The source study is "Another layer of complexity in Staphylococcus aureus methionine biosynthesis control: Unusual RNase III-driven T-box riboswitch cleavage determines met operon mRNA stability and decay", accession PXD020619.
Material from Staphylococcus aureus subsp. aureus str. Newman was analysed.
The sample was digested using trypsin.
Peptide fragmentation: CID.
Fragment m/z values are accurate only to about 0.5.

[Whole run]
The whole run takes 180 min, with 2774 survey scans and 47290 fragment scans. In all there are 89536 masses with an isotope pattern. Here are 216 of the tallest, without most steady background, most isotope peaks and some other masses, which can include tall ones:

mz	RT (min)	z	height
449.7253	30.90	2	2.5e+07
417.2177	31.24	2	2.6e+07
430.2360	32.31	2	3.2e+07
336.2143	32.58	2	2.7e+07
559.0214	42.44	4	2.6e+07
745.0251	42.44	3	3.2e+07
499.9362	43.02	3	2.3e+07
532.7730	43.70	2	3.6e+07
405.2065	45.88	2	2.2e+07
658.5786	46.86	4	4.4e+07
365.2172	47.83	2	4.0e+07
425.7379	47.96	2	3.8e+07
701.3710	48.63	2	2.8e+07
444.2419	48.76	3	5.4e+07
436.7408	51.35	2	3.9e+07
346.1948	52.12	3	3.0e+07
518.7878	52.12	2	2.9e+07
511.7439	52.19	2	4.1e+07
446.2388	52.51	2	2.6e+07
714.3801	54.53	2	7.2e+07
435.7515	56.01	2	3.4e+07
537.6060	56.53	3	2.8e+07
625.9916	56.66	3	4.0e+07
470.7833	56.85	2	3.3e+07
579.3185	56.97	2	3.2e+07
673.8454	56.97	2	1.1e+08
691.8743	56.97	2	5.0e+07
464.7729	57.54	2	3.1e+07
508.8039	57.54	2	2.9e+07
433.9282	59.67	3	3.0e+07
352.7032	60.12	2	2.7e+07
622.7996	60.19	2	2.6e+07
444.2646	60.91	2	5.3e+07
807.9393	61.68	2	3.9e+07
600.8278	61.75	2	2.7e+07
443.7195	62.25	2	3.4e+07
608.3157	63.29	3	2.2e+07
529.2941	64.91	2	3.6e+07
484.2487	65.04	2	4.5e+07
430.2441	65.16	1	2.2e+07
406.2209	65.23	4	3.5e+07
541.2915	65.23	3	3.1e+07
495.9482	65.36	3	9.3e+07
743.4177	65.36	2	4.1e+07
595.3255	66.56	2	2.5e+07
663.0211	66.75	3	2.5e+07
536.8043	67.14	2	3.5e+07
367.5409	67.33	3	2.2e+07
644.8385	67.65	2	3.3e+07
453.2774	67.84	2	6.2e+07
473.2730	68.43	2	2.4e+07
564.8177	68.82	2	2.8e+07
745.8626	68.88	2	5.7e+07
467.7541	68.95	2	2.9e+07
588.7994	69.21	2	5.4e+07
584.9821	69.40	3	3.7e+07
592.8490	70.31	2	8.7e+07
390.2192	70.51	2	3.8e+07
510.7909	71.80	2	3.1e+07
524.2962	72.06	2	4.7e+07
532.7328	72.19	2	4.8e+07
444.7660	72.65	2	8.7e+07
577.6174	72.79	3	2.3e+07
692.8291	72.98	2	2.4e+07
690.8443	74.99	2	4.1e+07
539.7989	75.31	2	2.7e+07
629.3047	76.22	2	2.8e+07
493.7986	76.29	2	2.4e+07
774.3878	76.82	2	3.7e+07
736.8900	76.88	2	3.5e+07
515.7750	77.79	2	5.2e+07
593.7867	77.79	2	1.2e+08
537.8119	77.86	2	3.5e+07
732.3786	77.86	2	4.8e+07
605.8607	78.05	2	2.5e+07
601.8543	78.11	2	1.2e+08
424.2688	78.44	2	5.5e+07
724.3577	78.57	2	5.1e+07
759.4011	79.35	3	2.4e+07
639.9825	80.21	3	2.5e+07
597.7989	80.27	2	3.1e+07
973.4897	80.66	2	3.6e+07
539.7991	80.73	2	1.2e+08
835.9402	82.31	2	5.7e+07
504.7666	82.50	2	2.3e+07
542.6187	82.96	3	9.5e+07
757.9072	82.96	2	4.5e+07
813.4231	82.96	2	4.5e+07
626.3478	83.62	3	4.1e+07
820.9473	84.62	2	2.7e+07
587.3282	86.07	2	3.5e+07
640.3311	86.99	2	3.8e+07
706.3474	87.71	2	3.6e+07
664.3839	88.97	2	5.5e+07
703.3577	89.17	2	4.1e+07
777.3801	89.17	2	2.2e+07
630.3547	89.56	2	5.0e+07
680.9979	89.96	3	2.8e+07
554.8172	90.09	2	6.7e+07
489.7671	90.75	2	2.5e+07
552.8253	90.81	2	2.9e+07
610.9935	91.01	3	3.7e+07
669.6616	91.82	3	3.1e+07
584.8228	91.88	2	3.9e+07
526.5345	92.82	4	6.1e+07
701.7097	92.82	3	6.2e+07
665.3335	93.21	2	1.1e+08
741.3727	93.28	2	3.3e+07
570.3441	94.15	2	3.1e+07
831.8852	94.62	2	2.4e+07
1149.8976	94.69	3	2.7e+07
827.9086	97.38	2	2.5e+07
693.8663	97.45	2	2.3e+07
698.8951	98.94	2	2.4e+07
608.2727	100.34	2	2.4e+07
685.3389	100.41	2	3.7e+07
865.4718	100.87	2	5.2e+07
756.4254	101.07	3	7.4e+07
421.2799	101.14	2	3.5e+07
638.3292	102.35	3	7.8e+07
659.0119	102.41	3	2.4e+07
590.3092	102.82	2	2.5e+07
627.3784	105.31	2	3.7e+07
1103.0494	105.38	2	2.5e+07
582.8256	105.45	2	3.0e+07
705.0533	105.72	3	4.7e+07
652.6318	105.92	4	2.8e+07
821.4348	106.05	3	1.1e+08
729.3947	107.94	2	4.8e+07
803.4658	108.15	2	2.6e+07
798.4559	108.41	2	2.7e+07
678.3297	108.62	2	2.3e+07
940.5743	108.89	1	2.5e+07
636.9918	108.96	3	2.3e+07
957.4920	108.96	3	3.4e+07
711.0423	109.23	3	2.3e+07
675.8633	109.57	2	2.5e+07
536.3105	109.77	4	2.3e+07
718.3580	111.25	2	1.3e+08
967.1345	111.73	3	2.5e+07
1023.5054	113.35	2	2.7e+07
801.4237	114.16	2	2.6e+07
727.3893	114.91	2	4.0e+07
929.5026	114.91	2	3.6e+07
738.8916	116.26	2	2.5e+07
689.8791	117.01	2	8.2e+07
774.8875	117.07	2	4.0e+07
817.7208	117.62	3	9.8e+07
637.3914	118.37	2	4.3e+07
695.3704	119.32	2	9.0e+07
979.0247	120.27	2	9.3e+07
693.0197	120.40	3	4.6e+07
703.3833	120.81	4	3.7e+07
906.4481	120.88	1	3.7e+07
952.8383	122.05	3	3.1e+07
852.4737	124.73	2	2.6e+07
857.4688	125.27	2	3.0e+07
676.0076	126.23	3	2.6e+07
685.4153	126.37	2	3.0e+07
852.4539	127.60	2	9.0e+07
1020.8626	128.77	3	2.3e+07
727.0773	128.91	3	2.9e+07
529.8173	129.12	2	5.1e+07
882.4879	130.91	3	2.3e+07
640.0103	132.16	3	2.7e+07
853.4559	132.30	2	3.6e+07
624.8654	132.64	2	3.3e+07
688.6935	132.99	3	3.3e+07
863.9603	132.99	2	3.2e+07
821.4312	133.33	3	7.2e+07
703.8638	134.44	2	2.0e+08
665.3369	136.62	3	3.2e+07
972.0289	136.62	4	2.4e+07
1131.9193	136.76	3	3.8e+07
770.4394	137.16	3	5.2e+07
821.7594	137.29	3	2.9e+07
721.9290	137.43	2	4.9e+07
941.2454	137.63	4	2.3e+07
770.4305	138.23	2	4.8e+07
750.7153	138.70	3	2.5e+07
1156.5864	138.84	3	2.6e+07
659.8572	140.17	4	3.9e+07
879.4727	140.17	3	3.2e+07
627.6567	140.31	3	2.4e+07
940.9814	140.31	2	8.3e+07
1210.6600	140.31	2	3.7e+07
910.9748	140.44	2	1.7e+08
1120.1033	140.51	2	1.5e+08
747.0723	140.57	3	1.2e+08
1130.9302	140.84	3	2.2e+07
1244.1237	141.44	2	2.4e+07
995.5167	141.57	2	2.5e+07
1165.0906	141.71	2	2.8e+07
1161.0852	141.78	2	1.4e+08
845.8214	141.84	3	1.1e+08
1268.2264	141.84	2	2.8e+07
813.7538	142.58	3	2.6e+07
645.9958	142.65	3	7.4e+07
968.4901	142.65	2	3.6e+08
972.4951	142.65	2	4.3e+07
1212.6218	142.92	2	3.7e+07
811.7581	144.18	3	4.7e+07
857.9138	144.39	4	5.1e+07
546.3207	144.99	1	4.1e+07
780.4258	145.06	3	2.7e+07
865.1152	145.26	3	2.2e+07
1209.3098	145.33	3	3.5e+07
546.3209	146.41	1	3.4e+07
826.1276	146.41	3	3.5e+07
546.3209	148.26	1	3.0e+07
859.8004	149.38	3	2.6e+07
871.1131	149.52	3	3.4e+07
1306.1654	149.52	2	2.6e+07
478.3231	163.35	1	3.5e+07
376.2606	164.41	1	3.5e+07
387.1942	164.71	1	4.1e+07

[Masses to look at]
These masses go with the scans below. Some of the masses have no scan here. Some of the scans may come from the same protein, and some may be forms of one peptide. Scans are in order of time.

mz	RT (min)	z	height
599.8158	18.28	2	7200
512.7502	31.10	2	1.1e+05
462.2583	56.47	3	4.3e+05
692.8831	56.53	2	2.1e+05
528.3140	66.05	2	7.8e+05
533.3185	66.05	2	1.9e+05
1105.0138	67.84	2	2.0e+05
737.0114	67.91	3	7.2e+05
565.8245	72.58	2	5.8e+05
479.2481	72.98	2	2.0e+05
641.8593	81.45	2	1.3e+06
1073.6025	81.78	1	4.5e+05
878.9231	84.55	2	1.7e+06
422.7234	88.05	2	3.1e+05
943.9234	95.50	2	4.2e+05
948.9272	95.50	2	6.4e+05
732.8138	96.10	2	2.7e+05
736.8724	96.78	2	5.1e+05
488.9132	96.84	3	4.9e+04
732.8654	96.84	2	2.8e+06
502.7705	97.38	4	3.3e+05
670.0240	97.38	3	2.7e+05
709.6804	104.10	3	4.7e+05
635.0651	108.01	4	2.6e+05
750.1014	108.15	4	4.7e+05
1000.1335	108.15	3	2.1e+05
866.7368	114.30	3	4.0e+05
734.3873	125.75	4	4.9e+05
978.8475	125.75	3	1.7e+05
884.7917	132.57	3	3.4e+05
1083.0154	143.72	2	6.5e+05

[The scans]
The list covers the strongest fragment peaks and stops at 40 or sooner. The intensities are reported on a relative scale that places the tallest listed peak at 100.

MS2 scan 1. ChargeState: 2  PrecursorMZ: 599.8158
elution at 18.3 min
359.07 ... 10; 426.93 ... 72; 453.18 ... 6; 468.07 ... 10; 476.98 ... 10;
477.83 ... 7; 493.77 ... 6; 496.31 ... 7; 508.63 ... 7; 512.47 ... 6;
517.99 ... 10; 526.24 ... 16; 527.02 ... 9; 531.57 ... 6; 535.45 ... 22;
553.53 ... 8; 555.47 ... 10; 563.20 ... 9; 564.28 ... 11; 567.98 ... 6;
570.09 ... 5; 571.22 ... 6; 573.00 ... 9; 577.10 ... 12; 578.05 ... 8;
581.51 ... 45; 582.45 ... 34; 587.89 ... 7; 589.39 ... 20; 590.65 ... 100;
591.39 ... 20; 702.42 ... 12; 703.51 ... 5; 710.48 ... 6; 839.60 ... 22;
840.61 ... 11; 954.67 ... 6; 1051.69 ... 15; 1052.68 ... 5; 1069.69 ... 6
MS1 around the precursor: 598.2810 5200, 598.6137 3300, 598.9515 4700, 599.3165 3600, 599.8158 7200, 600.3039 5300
Assignment: KDDHLTNQVK picked at isotope +1, almost certain, 99%
Protein: DEAD-box ATP-dependent RNA helicase CshB (cshB, A0A0H3KGR0)
Annotation: b3 359.07, b8^2 476.98, b4 496.31, b9^2 or y9-H2O^2 526.24, y9^2 535.45, y5 589.39, prec-H2O^2 590.65, y6 702.42, y6 isotope 703.51, b6 710.48, y7 839.60, y7 isotope 840.61, y8 954.67, b9 1051.69, y9 1069.69

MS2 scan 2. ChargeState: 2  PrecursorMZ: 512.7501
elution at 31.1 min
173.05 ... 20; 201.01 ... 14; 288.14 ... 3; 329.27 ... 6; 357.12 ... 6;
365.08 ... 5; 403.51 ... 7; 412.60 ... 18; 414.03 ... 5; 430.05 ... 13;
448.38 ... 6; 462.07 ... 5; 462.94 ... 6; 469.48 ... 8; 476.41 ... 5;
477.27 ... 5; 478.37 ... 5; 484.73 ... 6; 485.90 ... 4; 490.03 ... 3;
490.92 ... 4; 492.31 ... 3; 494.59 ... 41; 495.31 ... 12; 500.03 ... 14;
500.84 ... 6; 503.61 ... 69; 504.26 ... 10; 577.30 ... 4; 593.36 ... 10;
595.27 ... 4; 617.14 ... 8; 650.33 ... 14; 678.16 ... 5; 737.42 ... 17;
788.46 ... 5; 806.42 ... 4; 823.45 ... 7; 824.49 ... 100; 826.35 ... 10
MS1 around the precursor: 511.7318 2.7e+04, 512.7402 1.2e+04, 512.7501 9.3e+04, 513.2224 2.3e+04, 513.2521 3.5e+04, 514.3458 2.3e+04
Assignment: SISSGYTSGR[Label:13C(6)15N(4)], almost certain, 99%
Protein: Staphylococcal secretory antigen ssaA2 (ssaA2, Q99RX4)
Annotation: a2 173.05, b2 201.01, b3 288.14, y3 329.27, y8^2 412.60, y9^2 469.48, prec-H2O^2 503.61, b6-H2O 577.30, y5 593.36, b6 595.27, y6 650.33, y7 737.42, y8-H2O 806.42, y8 824.49

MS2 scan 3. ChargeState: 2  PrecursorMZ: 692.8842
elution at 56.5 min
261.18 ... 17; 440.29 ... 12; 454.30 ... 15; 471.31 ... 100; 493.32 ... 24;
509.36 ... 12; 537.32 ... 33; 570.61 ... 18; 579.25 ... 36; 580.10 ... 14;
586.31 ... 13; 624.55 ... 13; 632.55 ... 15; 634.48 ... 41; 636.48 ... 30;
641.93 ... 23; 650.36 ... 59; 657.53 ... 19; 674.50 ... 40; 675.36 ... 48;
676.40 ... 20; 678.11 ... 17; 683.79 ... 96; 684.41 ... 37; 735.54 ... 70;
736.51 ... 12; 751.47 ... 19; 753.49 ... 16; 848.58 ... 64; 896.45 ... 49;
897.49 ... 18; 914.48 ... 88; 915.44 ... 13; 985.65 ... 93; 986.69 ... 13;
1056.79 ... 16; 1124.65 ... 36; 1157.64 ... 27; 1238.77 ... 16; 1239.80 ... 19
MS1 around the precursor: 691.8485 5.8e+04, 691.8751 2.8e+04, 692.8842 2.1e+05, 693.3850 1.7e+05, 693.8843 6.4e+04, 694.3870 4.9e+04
Assignment: LNTAHITYPLNK, almost certain, 99%
Protein: Glycosyl transferase group 2 family protein (NWMN_0192, A0A0H3KA99)
Annotation: y2 261.18, y4-NH3 454.30, y4 471.31, y8^2 493.32, a5 509.36, b5 537.32, y10^2 579.25, y5 634.48, y11^2 636.48, b6 650.36, prec-H2O^2 683.79, y6 735.54, y6 isotope 736.51, b7 751.47, y7 848.58, b8 914.48, b8 isotope 915.44, y8 985.65, y8 isotope 986.69, y9 1056.79, b10 1124.65, y10 1157.64, b11 1238.77

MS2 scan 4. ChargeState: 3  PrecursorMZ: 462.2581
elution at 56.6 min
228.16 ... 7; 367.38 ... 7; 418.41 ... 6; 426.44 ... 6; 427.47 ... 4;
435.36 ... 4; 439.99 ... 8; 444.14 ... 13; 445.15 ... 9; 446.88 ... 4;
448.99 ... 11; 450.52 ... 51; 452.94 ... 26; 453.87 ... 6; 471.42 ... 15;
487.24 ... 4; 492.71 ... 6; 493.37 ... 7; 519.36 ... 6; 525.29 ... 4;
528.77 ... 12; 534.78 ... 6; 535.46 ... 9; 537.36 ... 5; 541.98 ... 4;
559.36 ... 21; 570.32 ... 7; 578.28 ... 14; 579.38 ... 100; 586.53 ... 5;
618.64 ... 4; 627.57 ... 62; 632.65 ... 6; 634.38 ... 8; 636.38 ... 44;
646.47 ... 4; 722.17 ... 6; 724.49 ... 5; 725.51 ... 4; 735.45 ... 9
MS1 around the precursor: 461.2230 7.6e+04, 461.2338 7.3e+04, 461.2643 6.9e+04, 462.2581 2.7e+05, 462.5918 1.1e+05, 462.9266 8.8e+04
Same neutral mass as scan 3, at another charge and at about the same time. Shared peaks include that scan's b5, y4, y5, y6, y8^2, y10^2 and y11^2.
Assignment: LNTAHITYPLNK, almost certain, 99%
Protein: Glycosyl transferase group 2 family protein (NWMN_0192, A0A0H3KA99)
Annotation: b2 228.16, b8-H2O^2 448.99, y4 471.42, y8^2 493.37, b5-H2O 519.36, y9^2 528.77, b5 537.36, y10^2 579.38, y11-H2O^2 627.57, y5 634.38, y11^2 636.38, y6 735.45

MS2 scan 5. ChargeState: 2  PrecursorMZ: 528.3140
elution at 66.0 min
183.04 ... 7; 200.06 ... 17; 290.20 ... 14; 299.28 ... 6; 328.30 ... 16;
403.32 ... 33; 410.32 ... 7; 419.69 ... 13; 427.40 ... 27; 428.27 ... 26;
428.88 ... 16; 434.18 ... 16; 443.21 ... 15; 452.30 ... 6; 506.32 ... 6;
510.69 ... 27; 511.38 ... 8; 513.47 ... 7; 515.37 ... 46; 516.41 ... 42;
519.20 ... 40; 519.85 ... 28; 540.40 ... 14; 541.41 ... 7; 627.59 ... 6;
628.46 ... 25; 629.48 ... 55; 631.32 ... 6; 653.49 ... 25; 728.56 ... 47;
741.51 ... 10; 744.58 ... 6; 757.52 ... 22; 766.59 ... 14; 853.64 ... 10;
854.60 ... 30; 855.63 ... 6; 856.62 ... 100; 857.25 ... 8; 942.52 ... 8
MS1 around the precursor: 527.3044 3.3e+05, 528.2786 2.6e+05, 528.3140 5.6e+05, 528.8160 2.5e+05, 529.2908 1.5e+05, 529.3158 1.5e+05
Assignment: AQQVLLIDR, almost certain, 99%
Protein: SpoU rRNA Methylase family protein (NWMN_1048, A0A0H3KFV4)
Annotation: b2-NH3 183.04, b2 200.06, y2 290.20, b3 328.30, y3 403.32, b4-NH3 410.32, b4 427.40, y7^2 428.88, y4 516.41, prec-H2O^2 519.20, b5 540.40, b5 isotope 541.41, y5 629.48, b6 653.49, y6 728.56, b7 766.59, a8 853.64, y7 856.62

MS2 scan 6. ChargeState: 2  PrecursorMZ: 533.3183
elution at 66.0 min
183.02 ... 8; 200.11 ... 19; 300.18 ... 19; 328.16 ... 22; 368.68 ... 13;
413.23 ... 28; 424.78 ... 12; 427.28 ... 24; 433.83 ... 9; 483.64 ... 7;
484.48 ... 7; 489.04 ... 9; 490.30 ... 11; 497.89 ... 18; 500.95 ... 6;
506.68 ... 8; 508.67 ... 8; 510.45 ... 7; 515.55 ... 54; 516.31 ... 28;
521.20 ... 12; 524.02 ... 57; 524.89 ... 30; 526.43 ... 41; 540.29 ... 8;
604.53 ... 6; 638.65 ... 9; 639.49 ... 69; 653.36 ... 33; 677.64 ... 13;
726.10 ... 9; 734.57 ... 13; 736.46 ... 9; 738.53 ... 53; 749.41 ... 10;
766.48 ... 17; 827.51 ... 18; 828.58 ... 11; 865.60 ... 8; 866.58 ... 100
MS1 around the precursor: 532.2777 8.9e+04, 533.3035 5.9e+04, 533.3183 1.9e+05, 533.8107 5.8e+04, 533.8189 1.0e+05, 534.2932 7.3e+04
Relative to scan 5, this peptide measures about 10.01 Da heavier. The peaks in common include scan 5's b2, b3, b4, b5, b6 and b7. Moved by the same mass: that scan's y3 to 413.23, y4 to 526.43, y5 to 639.49, y6 to 738.53, y7 to 866.58.
Assignment: AQQVLLIDR[Label:13C(6)15N(4)], almost certain, 99%
Protein: SpoU rRNA Methylase family protein (NWMN_1048, A0A0H3KFV4)
Annotation: b2-NH3 183.02, b2 200.11, y2 or a3 300.18, b3 328.16, y3 413.23, b4 427.28, y7^2 433.83, y8^2 497.89, prec-H2O^2 524.02, y4 526.43, b5 540.29, y5 639.49, b6 653.36, y6 738.53, b7-NH3 749.41, b7 766.48, y7 866.58

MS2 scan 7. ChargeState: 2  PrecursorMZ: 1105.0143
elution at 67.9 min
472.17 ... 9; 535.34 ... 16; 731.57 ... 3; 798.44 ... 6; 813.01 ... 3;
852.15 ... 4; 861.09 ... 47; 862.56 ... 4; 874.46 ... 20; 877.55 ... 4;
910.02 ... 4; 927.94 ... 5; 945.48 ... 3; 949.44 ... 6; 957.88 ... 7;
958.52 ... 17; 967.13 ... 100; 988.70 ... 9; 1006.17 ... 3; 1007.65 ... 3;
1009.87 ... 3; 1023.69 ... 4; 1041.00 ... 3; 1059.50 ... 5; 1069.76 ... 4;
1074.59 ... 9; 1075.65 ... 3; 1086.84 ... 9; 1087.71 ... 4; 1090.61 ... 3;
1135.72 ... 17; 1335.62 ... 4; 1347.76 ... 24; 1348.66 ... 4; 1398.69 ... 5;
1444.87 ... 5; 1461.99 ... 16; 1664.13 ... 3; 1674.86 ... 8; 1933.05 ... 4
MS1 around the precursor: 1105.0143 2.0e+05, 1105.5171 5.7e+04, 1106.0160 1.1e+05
Assignment: YLPDGSDNPDFNPNKPQYK, almost certain, 99%
Protein: 3-isopropylmalate dehydratase small subunit (leuD, A6QIQ6)
Annotation: y4 535.34, y12^2 731.57, y15-H2O^2 852.15, y15^2 861.09, b8 862.56, y7 874.46, y17^2 967.13, y8 988.70, y18^2 1023.69, b10 1074.59, b10 isotope 1075.65, y9 1135.72, b12 1335.62, y11 1347.76, y11 isotope 1348.66, y12-NH3 1444.87, y12 1461.99, b15 1674.86, y17 1933.05

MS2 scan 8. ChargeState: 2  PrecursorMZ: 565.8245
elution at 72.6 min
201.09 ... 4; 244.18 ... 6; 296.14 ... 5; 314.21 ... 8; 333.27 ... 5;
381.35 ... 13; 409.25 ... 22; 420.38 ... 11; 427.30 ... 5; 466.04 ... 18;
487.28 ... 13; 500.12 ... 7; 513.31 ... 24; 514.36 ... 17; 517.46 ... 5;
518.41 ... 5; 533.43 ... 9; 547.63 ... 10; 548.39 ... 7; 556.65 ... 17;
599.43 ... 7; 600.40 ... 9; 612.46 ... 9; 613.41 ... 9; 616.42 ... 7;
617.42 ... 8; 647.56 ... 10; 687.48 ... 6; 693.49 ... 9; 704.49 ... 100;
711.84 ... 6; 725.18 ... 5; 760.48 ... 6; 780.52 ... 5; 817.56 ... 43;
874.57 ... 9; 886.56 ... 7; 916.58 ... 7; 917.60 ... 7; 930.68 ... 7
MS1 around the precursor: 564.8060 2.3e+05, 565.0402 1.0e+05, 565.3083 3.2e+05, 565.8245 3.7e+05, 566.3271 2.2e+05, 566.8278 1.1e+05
Assignment: EAIIGNLSSVK, almost certain, 99%
Protein: S-formylglutathione hydrolase (estA, A0A0H3KFB7)
Annotation: b2 201.09, b3-H2O 296.14, b3 314.21, y3 333.27, b4-H2O or y8^2 409.25, y4 420.38, b4 427.30, y9^2 466.04, y5 533.43, y6 647.56, y7-NH3 687.48, b7-H2O 693.49, y7 704.49, b8-H2O 780.52, y8 817.56, y9 930.68

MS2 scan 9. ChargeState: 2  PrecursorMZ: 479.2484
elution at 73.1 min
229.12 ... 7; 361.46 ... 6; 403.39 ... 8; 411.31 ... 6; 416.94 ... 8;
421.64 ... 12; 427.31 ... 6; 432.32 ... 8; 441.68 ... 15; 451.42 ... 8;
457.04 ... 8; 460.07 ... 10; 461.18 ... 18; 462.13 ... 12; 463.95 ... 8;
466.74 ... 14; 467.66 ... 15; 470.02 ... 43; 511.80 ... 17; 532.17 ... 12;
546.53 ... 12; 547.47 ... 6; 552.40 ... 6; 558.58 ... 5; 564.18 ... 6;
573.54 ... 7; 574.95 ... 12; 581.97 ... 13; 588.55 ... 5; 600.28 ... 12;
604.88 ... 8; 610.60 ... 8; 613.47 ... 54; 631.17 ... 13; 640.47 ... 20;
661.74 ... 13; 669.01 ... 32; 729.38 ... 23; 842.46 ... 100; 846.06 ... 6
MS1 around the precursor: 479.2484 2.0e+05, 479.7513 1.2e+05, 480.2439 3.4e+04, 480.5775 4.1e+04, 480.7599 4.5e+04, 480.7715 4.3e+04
Assignment: DNKEIELP, more likely than not, 80%; else something else, less likely, 20%
Protein: Uncharacterized protein (NWMN_1497, A0A0H3K8F9), if the peptide is right
Annotation: y2 229.12, y7^2 or b7^2 421.64, prec-H2O^2 470.02, y5 or b5 600.28, b6 729.38, y7 842.46

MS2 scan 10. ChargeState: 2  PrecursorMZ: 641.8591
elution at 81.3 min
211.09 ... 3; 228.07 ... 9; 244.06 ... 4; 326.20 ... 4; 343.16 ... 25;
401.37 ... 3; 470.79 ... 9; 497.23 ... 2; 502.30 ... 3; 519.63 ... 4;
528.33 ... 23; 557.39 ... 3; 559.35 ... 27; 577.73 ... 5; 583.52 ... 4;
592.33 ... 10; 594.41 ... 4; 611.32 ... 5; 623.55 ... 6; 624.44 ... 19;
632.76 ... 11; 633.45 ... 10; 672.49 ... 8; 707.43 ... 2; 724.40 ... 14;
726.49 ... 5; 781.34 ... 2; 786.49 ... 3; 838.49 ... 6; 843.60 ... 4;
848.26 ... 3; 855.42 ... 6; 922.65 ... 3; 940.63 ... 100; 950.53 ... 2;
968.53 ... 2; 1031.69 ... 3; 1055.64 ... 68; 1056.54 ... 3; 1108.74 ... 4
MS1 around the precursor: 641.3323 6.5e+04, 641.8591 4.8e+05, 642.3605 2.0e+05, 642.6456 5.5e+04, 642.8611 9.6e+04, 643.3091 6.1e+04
Assignment: VQDPGNLGTLIR, almost certain, 99%
Protein: SpoU rRNA Methylase family protein (NWMN_1048, A0A0H3KFV4)
Annotation: b2-NH3 211.09, b2 228.07, b3-NH3 326.20, b3 343.16, y3 401.37, y9^2 470.79, b5 497.23, y4 502.30, y10^2 528.33, y5 559.35, y11^2 592.33, b6-NH3 594.41, b6 611.32, prec-H2O^2 632.76, y6 672.49, b7-NH3 707.43, b7 724.40, b8 781.34, y7 786.49, y8 843.60, y9-H2O 922.65, y9 940.63, y10 1055.64, y10 isotope 1056.54, b11 1108.74

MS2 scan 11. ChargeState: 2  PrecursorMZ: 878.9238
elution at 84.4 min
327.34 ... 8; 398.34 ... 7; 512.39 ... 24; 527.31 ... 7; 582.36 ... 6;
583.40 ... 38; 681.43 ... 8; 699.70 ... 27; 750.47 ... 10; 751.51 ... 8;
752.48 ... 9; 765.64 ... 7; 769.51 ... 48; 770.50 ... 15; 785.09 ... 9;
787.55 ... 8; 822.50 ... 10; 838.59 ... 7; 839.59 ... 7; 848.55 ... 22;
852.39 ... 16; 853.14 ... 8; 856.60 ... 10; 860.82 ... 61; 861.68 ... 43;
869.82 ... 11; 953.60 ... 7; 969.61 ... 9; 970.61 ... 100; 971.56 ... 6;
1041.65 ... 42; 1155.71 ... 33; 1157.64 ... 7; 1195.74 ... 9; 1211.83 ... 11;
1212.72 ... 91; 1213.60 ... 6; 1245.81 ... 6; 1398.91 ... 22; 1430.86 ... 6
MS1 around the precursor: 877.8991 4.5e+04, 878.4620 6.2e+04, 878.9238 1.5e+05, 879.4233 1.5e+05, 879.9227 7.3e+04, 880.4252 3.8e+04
Assignment: IGSTWGNASNWANAAAR[Label:13C(6)15N(4)], almost certain, 99%
Protein: Staphylococcal secretory antigen ssaA2 (ssaA2, Q99RX4)
Annotation: y3 327.34, y4 398.34, y5 512.39, b5-H2O 527.31, y6 583.40, y14^2 750.47, y7-NH3 752.48, y7 769.51, y15-H2O^2 785.09, b8 787.55, y16^2 822.50, b9-H2O 856.60, prec-H2O^2 869.82, y9-NH3 953.60, y9 970.61, y10 1041.65, y11 1155.71, b11-NH3 1157.64, y12-NH3 1195.74, y12 1212.72, y12 isotope 1213.60, b12 1245.81, y13 1398.91, b14 1430.86

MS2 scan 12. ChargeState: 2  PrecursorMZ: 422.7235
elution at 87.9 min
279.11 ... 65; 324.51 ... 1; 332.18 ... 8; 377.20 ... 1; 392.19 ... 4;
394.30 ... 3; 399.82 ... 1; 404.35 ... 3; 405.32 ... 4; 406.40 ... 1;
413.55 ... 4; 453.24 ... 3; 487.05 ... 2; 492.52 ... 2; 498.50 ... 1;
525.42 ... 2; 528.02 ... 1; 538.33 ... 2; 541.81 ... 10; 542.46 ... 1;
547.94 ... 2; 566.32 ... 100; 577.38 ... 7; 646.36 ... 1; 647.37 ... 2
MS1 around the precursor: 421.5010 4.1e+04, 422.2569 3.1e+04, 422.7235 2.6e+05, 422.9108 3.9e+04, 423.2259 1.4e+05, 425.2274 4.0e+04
Assignment: not identified

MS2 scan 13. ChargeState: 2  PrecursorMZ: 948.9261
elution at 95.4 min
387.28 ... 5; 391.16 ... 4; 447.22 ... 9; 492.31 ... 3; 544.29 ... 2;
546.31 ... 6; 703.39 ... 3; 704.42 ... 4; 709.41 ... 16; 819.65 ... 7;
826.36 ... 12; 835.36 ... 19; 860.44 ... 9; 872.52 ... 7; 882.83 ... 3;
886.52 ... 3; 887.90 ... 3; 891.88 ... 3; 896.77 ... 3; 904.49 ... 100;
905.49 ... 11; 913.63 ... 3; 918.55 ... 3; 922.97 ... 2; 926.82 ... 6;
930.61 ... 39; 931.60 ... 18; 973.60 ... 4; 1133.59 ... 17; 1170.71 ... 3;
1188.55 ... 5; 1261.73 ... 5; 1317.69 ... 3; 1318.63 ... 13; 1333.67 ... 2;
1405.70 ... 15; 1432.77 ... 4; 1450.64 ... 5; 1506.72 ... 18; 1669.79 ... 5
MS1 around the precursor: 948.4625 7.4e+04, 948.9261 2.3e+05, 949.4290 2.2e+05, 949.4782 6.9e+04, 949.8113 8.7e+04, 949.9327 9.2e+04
Assignment: NLYTSGQC[Carbamidomethyl]TYYVFDR[Label:13C(6)15N(4)], almost certain, 99%
Protein: Staphylococcal secretory antigen ssaA2 (ssaA2, Q99RX4) (or a close relative)
Annotation: b3 391.16, y3 447.22, b4 492.31, y4 546.31, y11^2 703.39, y5 709.41, y13-H2O^2 826.36, y13^2 835.36, y6 872.52, y14^2 891.88, y7 973.60, y8 1133.59, b10 1188.55, y9 1261.73, y10 1318.63, b11-H2O 1333.67, y11 1405.70, b12-H2O 1432.77, b12 1450.64, y12 1506.72, y13 1669.79

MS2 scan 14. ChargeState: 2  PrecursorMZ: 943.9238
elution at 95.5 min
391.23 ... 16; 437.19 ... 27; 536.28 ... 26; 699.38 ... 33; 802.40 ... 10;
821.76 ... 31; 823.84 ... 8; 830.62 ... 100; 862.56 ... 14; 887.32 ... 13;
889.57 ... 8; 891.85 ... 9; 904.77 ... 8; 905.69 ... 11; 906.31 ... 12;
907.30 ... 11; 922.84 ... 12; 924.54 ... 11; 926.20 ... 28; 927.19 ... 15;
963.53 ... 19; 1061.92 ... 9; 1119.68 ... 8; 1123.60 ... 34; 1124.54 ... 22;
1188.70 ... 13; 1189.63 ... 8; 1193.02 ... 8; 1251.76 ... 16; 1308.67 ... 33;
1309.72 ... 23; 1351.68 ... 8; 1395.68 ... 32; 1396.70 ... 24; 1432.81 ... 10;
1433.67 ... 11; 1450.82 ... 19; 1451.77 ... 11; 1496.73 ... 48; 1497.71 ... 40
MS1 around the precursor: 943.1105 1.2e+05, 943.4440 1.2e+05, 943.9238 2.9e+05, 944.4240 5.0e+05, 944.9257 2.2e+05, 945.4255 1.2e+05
Against scan 13, the neutral mass is about 10.00 Da lighter. The peaks in common include scan 13's b3, b10 and b12. Moved by the same mass: scan 13's y3 to 437.19, y4 to 536.28, y5 to 699.38, y6 to 862.56, y7 to 963.53.
Assignment: NLYTSGQC[Carbamidomethyl]TYYVFDR, almost certain, 99%
Protein: Staphylococcal secretory antigen ssaA2 (ssaA2, Q99RX4) (or a close relative)
Annotation: b3 391.23, y3 437.19, y4 536.28, y5 699.38, y13^2 830.62, y6 862.56, y14^2 887.32, b8 924.54, y7 963.53, y8 1123.60, y8 isotope 1124.54, b10 1188.70, b10 isotope 1189.63, y9 1251.76, y10 1308.67, y10 isotope 1309.72, b11 1351.68, y11 1395.68, y11 isotope 1396.70, b12-NH3 1433.67, b12 1450.82, b12 isotope 1451.77, y12 1496.73, y12 isotope 1497.71

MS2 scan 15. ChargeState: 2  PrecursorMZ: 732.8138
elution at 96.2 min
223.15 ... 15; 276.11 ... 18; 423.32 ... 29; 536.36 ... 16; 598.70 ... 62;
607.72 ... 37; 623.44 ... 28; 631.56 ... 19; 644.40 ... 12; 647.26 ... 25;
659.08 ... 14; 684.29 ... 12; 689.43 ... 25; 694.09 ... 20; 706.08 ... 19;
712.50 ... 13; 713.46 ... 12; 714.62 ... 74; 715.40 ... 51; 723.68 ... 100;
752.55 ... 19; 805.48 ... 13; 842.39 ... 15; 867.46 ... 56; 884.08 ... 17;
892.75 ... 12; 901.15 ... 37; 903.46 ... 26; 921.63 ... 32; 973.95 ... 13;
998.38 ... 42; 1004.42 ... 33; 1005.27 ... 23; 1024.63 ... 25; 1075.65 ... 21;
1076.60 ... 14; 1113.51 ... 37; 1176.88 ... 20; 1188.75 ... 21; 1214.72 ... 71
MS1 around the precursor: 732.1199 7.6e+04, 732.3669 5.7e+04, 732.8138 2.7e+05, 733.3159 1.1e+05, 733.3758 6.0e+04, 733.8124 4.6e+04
Assignment: SYTDMDESIFEK, almost certain, 99%
Protein: succinate dehydrogenase (sdhA, A0A0H3K851)
Annotation: a2 223.15, y2 276.11, y3 423.32, y4 536.36, y10^2 607.72, y5 623.44, y11^2 689.43, prec-H2O^2 723.68, y6 752.55, b7 842.39, y7 867.46, y8 998.38, y9 1113.51, y10 1214.72

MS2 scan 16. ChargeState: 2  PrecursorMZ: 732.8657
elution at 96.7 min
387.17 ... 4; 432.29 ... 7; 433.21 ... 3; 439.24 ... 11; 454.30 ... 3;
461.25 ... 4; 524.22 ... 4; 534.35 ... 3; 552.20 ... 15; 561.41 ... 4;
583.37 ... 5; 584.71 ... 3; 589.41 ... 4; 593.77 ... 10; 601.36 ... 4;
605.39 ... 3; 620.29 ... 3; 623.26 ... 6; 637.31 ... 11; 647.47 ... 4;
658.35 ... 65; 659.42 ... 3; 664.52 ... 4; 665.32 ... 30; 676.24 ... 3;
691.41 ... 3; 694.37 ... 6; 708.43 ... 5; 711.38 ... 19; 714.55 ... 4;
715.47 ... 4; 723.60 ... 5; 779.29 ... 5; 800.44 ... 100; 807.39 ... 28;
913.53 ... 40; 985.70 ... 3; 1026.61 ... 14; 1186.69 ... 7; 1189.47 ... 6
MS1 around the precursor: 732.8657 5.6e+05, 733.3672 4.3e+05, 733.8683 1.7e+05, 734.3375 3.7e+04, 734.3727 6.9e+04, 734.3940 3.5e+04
Assignment: FMC[Carbamidomethyl]LIAAPEGVEK, almost certain, 99%
Protein: Uracil phosphoribosyltransferase (upp, A6QIV6)
Annotation: y4 432.29, b3 439.24, a4 524.22, b4-H2O 534.35, b4 552.20, y5 561.41, y11^2 593.77, a5 637.31, b5-H2O 647.47, y6 658.35, b5 665.32, a6 708.43, y7-H2O 711.38, y8 800.44, b7 807.39, y9 913.53, y10 1026.61, y11 1186.69, b11 1189.47

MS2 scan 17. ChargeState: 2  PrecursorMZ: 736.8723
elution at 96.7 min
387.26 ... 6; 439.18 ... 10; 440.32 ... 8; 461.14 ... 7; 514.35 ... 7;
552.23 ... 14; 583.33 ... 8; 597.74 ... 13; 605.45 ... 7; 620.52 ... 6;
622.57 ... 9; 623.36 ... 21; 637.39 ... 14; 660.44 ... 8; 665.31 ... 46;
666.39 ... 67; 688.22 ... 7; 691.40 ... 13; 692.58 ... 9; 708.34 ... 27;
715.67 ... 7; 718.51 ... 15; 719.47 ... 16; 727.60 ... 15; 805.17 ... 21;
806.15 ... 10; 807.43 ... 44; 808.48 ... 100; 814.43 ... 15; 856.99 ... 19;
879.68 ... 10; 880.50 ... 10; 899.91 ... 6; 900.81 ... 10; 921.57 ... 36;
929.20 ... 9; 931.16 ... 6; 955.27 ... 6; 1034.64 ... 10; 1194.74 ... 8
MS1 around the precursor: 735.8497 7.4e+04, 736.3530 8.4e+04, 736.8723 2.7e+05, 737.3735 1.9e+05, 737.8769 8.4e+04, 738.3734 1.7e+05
Against scan 16, the neutral mass is about 8.01 Da heavier. Shared peaks include that scan's b3, b4, b5 and b7. Moved by the same mass: that scan's y4 to 440.32, y6 to 666.39, y8 to 808.48, y9 to 921.57, y10 to 1034.64.
Assignment: FMC[Carbamidomethyl]LIAAPEGVEK[Label:13C(6)15N(2)], almost certain, 99%
Protein: Uracil phosphoribosyltransferase (upp, A6QIV6)
Annotation: b3 439.18, y4 440.32, b4 552.23, a5 637.39, b5 665.31, y6 666.39, b7 807.43, y8 808.48, y9 921.57, y10 1034.64, y11 1194.74

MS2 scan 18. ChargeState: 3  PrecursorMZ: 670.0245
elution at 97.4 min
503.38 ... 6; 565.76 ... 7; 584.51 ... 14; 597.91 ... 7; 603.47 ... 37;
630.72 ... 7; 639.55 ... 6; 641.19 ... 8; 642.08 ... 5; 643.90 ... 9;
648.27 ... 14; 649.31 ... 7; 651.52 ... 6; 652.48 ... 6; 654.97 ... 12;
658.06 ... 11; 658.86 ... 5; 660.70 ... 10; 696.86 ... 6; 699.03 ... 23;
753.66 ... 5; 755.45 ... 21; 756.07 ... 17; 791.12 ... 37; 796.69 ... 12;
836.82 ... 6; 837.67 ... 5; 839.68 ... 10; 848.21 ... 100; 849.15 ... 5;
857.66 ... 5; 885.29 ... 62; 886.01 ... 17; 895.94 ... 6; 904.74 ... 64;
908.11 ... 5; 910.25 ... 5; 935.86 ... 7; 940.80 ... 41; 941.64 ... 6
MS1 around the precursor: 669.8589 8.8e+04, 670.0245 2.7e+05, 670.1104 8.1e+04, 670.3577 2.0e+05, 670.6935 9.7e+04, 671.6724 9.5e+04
Assignment: SLINAINDEREHLSQIR, almost certain, 99%
Protein: Nucleotide-binding protein NWMN_0733 (NWMN_0733, A6QF73)
Annotation: y4 503.38, y9^2 584.51, y15^3 603.47, y16^3 641.19, b12^2 696.86, y11^2 699.03, y12^2 755.45, y13^2 791.12, y14^2 848.21, y15^2 904.74

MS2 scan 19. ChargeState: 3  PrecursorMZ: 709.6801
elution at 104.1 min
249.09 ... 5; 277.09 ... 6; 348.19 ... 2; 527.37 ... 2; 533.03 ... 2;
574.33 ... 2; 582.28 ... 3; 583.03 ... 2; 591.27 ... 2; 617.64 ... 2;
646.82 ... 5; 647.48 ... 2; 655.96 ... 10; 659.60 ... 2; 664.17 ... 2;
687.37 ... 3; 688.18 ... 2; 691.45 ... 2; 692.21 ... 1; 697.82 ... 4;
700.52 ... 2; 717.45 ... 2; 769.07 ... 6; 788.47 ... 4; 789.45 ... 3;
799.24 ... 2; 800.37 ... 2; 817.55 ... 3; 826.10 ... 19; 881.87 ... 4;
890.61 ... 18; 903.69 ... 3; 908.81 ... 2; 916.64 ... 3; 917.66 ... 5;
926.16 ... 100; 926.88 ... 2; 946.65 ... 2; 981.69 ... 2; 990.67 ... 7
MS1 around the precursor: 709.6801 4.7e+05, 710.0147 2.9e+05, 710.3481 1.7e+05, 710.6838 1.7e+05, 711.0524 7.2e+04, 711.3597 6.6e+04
Assignment: FEAENLIEQHQAENWLR, almost certain, 99%
Protein: protein-serine/threonine phosphatase (NWMN_1129, A0A0H3K886)
Annotation: a2 249.09, b2 277.09, y10^2 655.96, b6-NH3 687.37, b6-NH3 isotope 688.18, y12^2 769.07, y6 788.47, b7-NH3 800.37, b7 817.55, y13^2 826.10, y14^2 890.61, y7 916.64, y15^2 926.16, y16-H2O^2 981.69, y16^2 990.67

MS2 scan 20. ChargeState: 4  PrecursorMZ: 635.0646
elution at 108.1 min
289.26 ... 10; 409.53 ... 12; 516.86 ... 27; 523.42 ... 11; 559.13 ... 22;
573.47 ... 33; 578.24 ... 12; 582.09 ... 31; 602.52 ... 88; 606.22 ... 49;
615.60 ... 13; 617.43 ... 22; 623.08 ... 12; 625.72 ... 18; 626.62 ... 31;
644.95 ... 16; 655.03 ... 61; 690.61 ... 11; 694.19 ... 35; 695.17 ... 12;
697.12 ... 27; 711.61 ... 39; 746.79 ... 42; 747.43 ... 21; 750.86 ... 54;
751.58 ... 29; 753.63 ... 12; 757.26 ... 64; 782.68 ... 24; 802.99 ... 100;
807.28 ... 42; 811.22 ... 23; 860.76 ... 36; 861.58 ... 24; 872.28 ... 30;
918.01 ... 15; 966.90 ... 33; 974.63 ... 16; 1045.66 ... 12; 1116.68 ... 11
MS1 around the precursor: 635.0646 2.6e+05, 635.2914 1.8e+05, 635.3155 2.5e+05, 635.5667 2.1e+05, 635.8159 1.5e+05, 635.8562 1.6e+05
Assignment: MHEAHPDVDIYIAALDEKLNDK, almost certain, 99%
Protein: Uracil phosphoribosyltransferase (upp, A6QIV6)
Annotation: b9^2 516.86, y9^2 523.42, y10^2 559.13, b10^2 573.47, a5 578.24, b5 606.22, y11^2 615.60, y5 617.43, y17^3 644.95, b11^2 655.03, y18^3 690.61, y12^2 697.12, b12^2 711.61, b13^2 or y6 746.79, y13^2 753.63, y20^3 757.26, b14^2 782.68, y21^3 802.99, y14^2 811.22, y15^2 860.76, y16^2 918.01, y17^2 966.90, y8 974.63, y9 1045.66, y10 1116.68

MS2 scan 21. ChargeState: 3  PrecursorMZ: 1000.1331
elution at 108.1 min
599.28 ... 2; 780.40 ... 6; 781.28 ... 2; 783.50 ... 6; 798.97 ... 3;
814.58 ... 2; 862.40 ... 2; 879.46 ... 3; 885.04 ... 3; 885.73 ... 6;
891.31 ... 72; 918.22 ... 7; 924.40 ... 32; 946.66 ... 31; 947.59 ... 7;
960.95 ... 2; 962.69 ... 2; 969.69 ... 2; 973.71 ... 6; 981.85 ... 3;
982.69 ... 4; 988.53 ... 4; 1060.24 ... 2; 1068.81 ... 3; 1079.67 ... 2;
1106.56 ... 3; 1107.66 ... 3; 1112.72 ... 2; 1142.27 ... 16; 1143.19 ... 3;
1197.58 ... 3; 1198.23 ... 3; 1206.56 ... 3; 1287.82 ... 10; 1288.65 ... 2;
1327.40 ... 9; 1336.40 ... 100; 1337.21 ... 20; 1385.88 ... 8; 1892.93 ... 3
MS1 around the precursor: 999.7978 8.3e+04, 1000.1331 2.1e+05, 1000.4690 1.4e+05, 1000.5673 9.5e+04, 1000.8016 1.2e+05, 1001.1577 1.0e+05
Assignment: INVPYQFEDGPGDHDYAYWDQAIKR picked at isotope +1, highly likely, 90%
Protein: S-formylglutathione hydrolase (estA, A0A0H3KFB7)
Annotation: y12^2 783.50, b7 862.40, y22^3 891.31, b16^2 or y23^3 924.40, y16^2 946.66, y18^2 1068.81, y8 1079.67, b9 1106.56, y19^2 1142.27, y21^2 1287.82, y22-H2O^2 1327.40, y22^2 1336.40, y23^2 1385.88

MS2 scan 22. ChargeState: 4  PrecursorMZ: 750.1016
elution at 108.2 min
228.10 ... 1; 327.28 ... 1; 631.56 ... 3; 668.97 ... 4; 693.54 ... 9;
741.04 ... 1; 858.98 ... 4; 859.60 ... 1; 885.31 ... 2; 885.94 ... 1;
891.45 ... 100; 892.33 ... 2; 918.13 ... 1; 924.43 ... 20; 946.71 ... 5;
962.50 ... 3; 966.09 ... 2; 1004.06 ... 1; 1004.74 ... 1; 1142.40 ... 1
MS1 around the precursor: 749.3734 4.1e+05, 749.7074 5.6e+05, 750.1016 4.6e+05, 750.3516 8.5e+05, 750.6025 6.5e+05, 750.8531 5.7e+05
Assignment: INVPYQFEDGPGDHDYAYWDQAIKR, highly likely, 90%
Protein: S-formylglutathione hydrolase (estA, A0A0H3KFB7)
Annotation: b2 228.10, b3 327.28, y16^3 631.56, y21^3 858.98, y22^3 891.45, b16^2 or y23^3 924.43, y16^2 946.71, y24^3 962.50

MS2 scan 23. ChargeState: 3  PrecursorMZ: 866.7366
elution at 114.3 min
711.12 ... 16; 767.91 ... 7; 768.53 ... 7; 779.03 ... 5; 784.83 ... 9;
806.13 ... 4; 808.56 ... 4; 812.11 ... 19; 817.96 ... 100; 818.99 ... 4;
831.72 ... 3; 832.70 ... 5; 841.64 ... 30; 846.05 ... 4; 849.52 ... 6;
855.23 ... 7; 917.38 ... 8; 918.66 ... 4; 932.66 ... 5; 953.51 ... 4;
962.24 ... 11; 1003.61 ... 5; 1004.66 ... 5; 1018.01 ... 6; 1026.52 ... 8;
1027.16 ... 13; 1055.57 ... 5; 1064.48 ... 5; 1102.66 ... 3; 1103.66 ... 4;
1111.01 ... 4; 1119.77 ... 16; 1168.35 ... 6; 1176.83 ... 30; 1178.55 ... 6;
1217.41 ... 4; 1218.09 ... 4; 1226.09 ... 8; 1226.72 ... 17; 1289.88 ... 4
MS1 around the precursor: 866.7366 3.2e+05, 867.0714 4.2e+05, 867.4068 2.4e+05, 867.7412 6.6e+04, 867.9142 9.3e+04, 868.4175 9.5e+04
Assignment: DKGQETTLRDYLNFGPSEGENVE, highly likely, 90%
Protein: Staphylococcal tandem lipoprotein (lpl9nm, A0A0H3K710)
Annotation: b12^2 711.12, b13^2 767.91, b21^3 784.83, b22^3 817.96, b14^2 841.64, y9 917.38, b16^2 918.66, b17^2 962.24, b18^2 1026.52, y10 1064.48, b20^2 1119.77, b21^2 1176.83, y11 1178.55, b22^2 1226.09

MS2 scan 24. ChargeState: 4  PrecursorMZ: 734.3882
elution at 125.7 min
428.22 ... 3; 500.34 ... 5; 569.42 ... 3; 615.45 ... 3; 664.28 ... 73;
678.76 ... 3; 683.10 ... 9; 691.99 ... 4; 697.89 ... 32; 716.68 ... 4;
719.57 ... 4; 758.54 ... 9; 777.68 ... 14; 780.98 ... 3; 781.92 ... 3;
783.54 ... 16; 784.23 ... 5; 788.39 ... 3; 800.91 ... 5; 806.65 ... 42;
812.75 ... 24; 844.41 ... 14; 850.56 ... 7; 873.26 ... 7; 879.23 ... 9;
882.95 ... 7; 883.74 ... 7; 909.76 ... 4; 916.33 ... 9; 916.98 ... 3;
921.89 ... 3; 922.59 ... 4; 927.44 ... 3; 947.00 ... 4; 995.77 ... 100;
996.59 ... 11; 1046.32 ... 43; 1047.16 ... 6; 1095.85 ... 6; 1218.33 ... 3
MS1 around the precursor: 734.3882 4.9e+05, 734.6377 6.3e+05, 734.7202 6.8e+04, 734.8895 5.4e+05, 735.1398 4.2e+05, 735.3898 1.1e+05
Assignment: VAESLSGTVTPQGFFAIIEKPHYDISK, highly likely, 90%
Protein: SpoU rRNA Methylase family protein (NWMN_1048, A0A0H3KFV4)
Annotation: b5 500.34, y10^2 615.45, y17^3 664.28, y18^3 697.89, y20-H2O^3 758.54, y21-H2O^3 777.68, y13^2 780.98, y21^3 783.54, y22-H2O^3 806.65, y22^3 812.75, b9 844.41, y24^3 879.23, y15^2 882.95, y25-H2O^3 916.33, b10-H2O 927.44, y16^2 947.00, y17^2 995.77, y18^2 1046.32, y19^2 1095.85, y22^2 1218.33

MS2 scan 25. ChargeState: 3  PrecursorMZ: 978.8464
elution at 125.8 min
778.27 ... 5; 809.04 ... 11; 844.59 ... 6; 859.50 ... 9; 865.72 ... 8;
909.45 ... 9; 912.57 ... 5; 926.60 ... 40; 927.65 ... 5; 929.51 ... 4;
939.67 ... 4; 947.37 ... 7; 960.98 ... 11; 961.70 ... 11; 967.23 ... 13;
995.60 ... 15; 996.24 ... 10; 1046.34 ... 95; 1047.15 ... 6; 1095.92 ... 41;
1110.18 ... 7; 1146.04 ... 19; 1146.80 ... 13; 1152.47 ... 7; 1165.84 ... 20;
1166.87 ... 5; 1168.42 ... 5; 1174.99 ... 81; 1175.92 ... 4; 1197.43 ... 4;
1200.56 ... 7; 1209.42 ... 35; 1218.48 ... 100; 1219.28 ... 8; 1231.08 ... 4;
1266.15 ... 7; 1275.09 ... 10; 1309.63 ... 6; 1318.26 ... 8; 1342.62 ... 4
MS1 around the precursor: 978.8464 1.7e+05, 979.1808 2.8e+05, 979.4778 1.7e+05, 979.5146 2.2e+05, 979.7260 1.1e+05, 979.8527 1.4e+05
Same neutral mass as scan 24, in a different charge state and at about the same time. Shared peaks include scan 24's y17^2, y18^2, y19^2 and y22^2.
Assignment: VAESLSGTVTPQGFFAIIEKPHYDISK, highly likely, 90%
Protein: SpoU rRNA Methylase family protein (NWMN_1048, A0A0H3KFV4)
Annotation: y7 859.50, y17^2 995.60, y18^2 1046.34, y19^2 1095.92, y20^2 1146.04, y21-H2O^2 1165.84, y21^2 1174.99, y22^2 1218.48, y23^2 1275.09, y24^2 1318.26

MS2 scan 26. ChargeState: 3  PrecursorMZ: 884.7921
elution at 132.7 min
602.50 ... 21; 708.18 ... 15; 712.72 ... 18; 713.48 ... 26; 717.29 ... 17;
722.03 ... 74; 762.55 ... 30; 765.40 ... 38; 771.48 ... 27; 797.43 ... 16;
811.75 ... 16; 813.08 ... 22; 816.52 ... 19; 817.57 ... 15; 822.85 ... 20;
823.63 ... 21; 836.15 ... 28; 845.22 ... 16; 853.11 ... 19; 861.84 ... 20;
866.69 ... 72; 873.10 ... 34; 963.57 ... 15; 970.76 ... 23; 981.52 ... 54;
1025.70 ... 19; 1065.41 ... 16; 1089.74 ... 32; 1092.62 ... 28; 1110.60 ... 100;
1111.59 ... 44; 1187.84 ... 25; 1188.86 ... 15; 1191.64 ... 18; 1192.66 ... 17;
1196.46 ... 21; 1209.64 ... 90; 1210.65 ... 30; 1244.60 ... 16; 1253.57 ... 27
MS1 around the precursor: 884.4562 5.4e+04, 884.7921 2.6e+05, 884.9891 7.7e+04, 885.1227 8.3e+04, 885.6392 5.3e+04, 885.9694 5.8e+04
Assignment: FKSVNADQPLENVVEDTYQTIIK picked at isotope +1, almost certain, 99%
Protein: Thymidylate kinase (tmk, P65248)
Annotation: y5 602.50, b13^2 722.03, b7 or b14-H2O^2 762.55, y6 765.40, b14^2 771.48, b15^2 836.15, y7 866.69, y8-H2O 963.57, y8 981.52, b18^2 1025.70, b19^2 1089.74, y9-H2O 1092.62, y9 1110.60, y9 isotope 1111.59, y10-H2O 1191.64, y10-H2O isotope 1192.66, y10 1209.64, y10 isotope 1210.65, b22^2 1253.57

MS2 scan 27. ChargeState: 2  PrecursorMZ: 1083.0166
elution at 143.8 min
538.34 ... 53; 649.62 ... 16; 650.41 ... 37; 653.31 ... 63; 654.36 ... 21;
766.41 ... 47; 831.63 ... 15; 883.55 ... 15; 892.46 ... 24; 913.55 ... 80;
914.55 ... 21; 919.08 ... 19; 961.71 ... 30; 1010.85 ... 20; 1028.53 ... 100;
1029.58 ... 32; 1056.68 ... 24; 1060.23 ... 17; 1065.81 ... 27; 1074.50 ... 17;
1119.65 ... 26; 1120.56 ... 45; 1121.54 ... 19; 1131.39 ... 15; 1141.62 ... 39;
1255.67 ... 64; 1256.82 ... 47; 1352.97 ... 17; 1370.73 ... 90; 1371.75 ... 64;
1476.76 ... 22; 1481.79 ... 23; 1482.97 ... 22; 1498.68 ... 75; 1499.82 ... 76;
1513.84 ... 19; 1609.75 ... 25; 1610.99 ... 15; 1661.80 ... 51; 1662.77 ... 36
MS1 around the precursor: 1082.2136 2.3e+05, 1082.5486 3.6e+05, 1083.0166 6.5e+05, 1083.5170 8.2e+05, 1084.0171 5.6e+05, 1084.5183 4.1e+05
Assignment: QDFLYQDNLDFIDYLSR, almost certain, 99%
Protein: S-formylglutathione hydrolase (estA, A0A0H3KFB7)
Annotation: y4 538.34, y5 653.31, y5 isotope 654.36, y6 766.41, y13^2 831.63, b7-H2O 892.46, y7 913.55, y7 isotope 914.55, y15^2 961.71, y8 1028.53, y8 isotope 1029.58, b9-H2O 1119.65, b9-NH3 1120.56, b9-NH3 isotope 1121.54, y9 1141.62, y10 1255.67, y10 isotope 1256.82, y11 1370.73, y11 isotope 1371.75, y12-NH3 1481.79, y12-NH3 isotope 1482.97, y12 1498.68, y12 isotope 1499.82, b13-H2O 1609.75, y13 1661.80, y13 isotope 1662.77

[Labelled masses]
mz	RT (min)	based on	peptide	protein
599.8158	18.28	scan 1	KDDHLTNQVK picked at isotope +1	cshB
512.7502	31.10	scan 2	SISSGYTSGR[Label:13C(6)15N(4)]	ssaA2
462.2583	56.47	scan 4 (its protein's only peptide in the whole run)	LNTAHITYPLNK	Glycosyl transferase group 2 family protein (A0A0H3KA99) (rests on one peptide)
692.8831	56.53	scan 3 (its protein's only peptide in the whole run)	LNTAHITYPLNK	Glycosyl transferase group 2 family protein (A0A0H3KA99) (rests on one peptide)
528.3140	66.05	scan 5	AQQVLLIDR	SpoU rRNA Methylase family protein (A0A0H3KFV4)
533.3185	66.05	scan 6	AQQVLLIDR[Label:13C(6)15N(4)]	SpoU rRNA Methylase family protein (A0A0H3KFV4)
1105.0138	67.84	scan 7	YLPDGSDNPDFNPNKPQYK	leuD
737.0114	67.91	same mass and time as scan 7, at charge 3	YLPDGSDNPDFNPNKPQYK	leuD
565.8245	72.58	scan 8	EAIIGNLSSVK	estA
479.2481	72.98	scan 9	DNKEIELP (uncertain)	Uncharacterized protein (A0A0H3K8F9), if the peptide is right
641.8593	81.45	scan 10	VQDPGNLGTLIR	SpoU rRNA Methylase family protein (A0A0H3KFV4)
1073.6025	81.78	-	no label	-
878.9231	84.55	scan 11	IGSTWGNASNWANAAAR[Label:13C(6)15N(4)]	ssaA2
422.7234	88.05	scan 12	no label	-
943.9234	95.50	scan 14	NLYTSGQC[Carbamidomethyl]TYYVFDR	ssaA2 (or a close relative)
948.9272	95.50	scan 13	NLYTSGQC[Carbamidomethyl]TYYVFDR[Label:13C(6)15N(4)]	ssaA2 (or a close relative)
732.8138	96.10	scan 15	SYTDMDESIFEK	sdhA
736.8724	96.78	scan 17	FMC[Carbamidomethyl]LIAAPEGVEK[Label:13C(6)15N(2)]	upp
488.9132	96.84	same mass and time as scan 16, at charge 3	FMC[Carbamidomethyl]LIAAPEGVEK	upp
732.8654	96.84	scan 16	FMC[Carbamidomethyl]LIAAPEGVEK	upp
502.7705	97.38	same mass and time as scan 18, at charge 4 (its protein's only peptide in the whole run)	SLINAINDEREHLSQIR	NWMN_0733 (rests on one peptide)
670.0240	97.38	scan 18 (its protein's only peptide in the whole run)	SLINAINDEREHLSQIR	NWMN_0733 (rests on one peptide)
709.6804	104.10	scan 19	FEAENLIEQHQAENWLR	protein-serine/threonine phosphatase (A0A0H3K886)
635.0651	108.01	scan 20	MHEAHPDVDIYIAALDEKLNDK	upp
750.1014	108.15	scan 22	INVPYQFEDGPGDHDYAYWDQAIKR	estA
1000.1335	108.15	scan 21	INVPYQFEDGPGDHDYAYWDQAIKR picked at isotope +1	estA
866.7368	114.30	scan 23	DKGQETTLRDYLNFGPSEGENVE	lpl9nm
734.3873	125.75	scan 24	VAESLSGTVTPQGFFAIIEKPHYDISK	SpoU rRNA Methylase family protein (A0A0H3KFV4)
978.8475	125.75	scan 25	VAESLSGTVTPQGFFAIIEKPHYDISK	SpoU rRNA Methylase family protein (A0A0H3KFV4)
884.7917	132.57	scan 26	FKSVNADQPLENVVEDTYQTIIK picked at isotope +1	tmk
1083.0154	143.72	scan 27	QDFLYQDNLDFIDYLSR	estA

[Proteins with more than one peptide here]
- Scans 2, 11, 13 and 14: 3 peptides of Staphylococcal secretory antigen ssaA2 (ssaA2, Q99RX4). These scans cover residues 154-178 and 183-199 of its 267 residues. 1 of the peptides could also come from a close relative.
- Scans 5, 6, 10, 24 and 25: 3 peptides of SpoU rRNA Methylase family protein (NWMN_1048, A0A0H3KFV4). These scans cover residues 77-124 of its 246 residues.
- Scans 8, 21, 22 and 27: 3 peptides of S-formylglutathione hydrolase (estA, A0A0H3KFB7). These scans cover residues 164-174 and 204-245 of its 253 residues.
- Scans 16, 17 and 20: 2 peptides of Uracil phosphoribosyltransferase (upp, A6QIV6). These scans cover residues 157-191 of its 209 residues.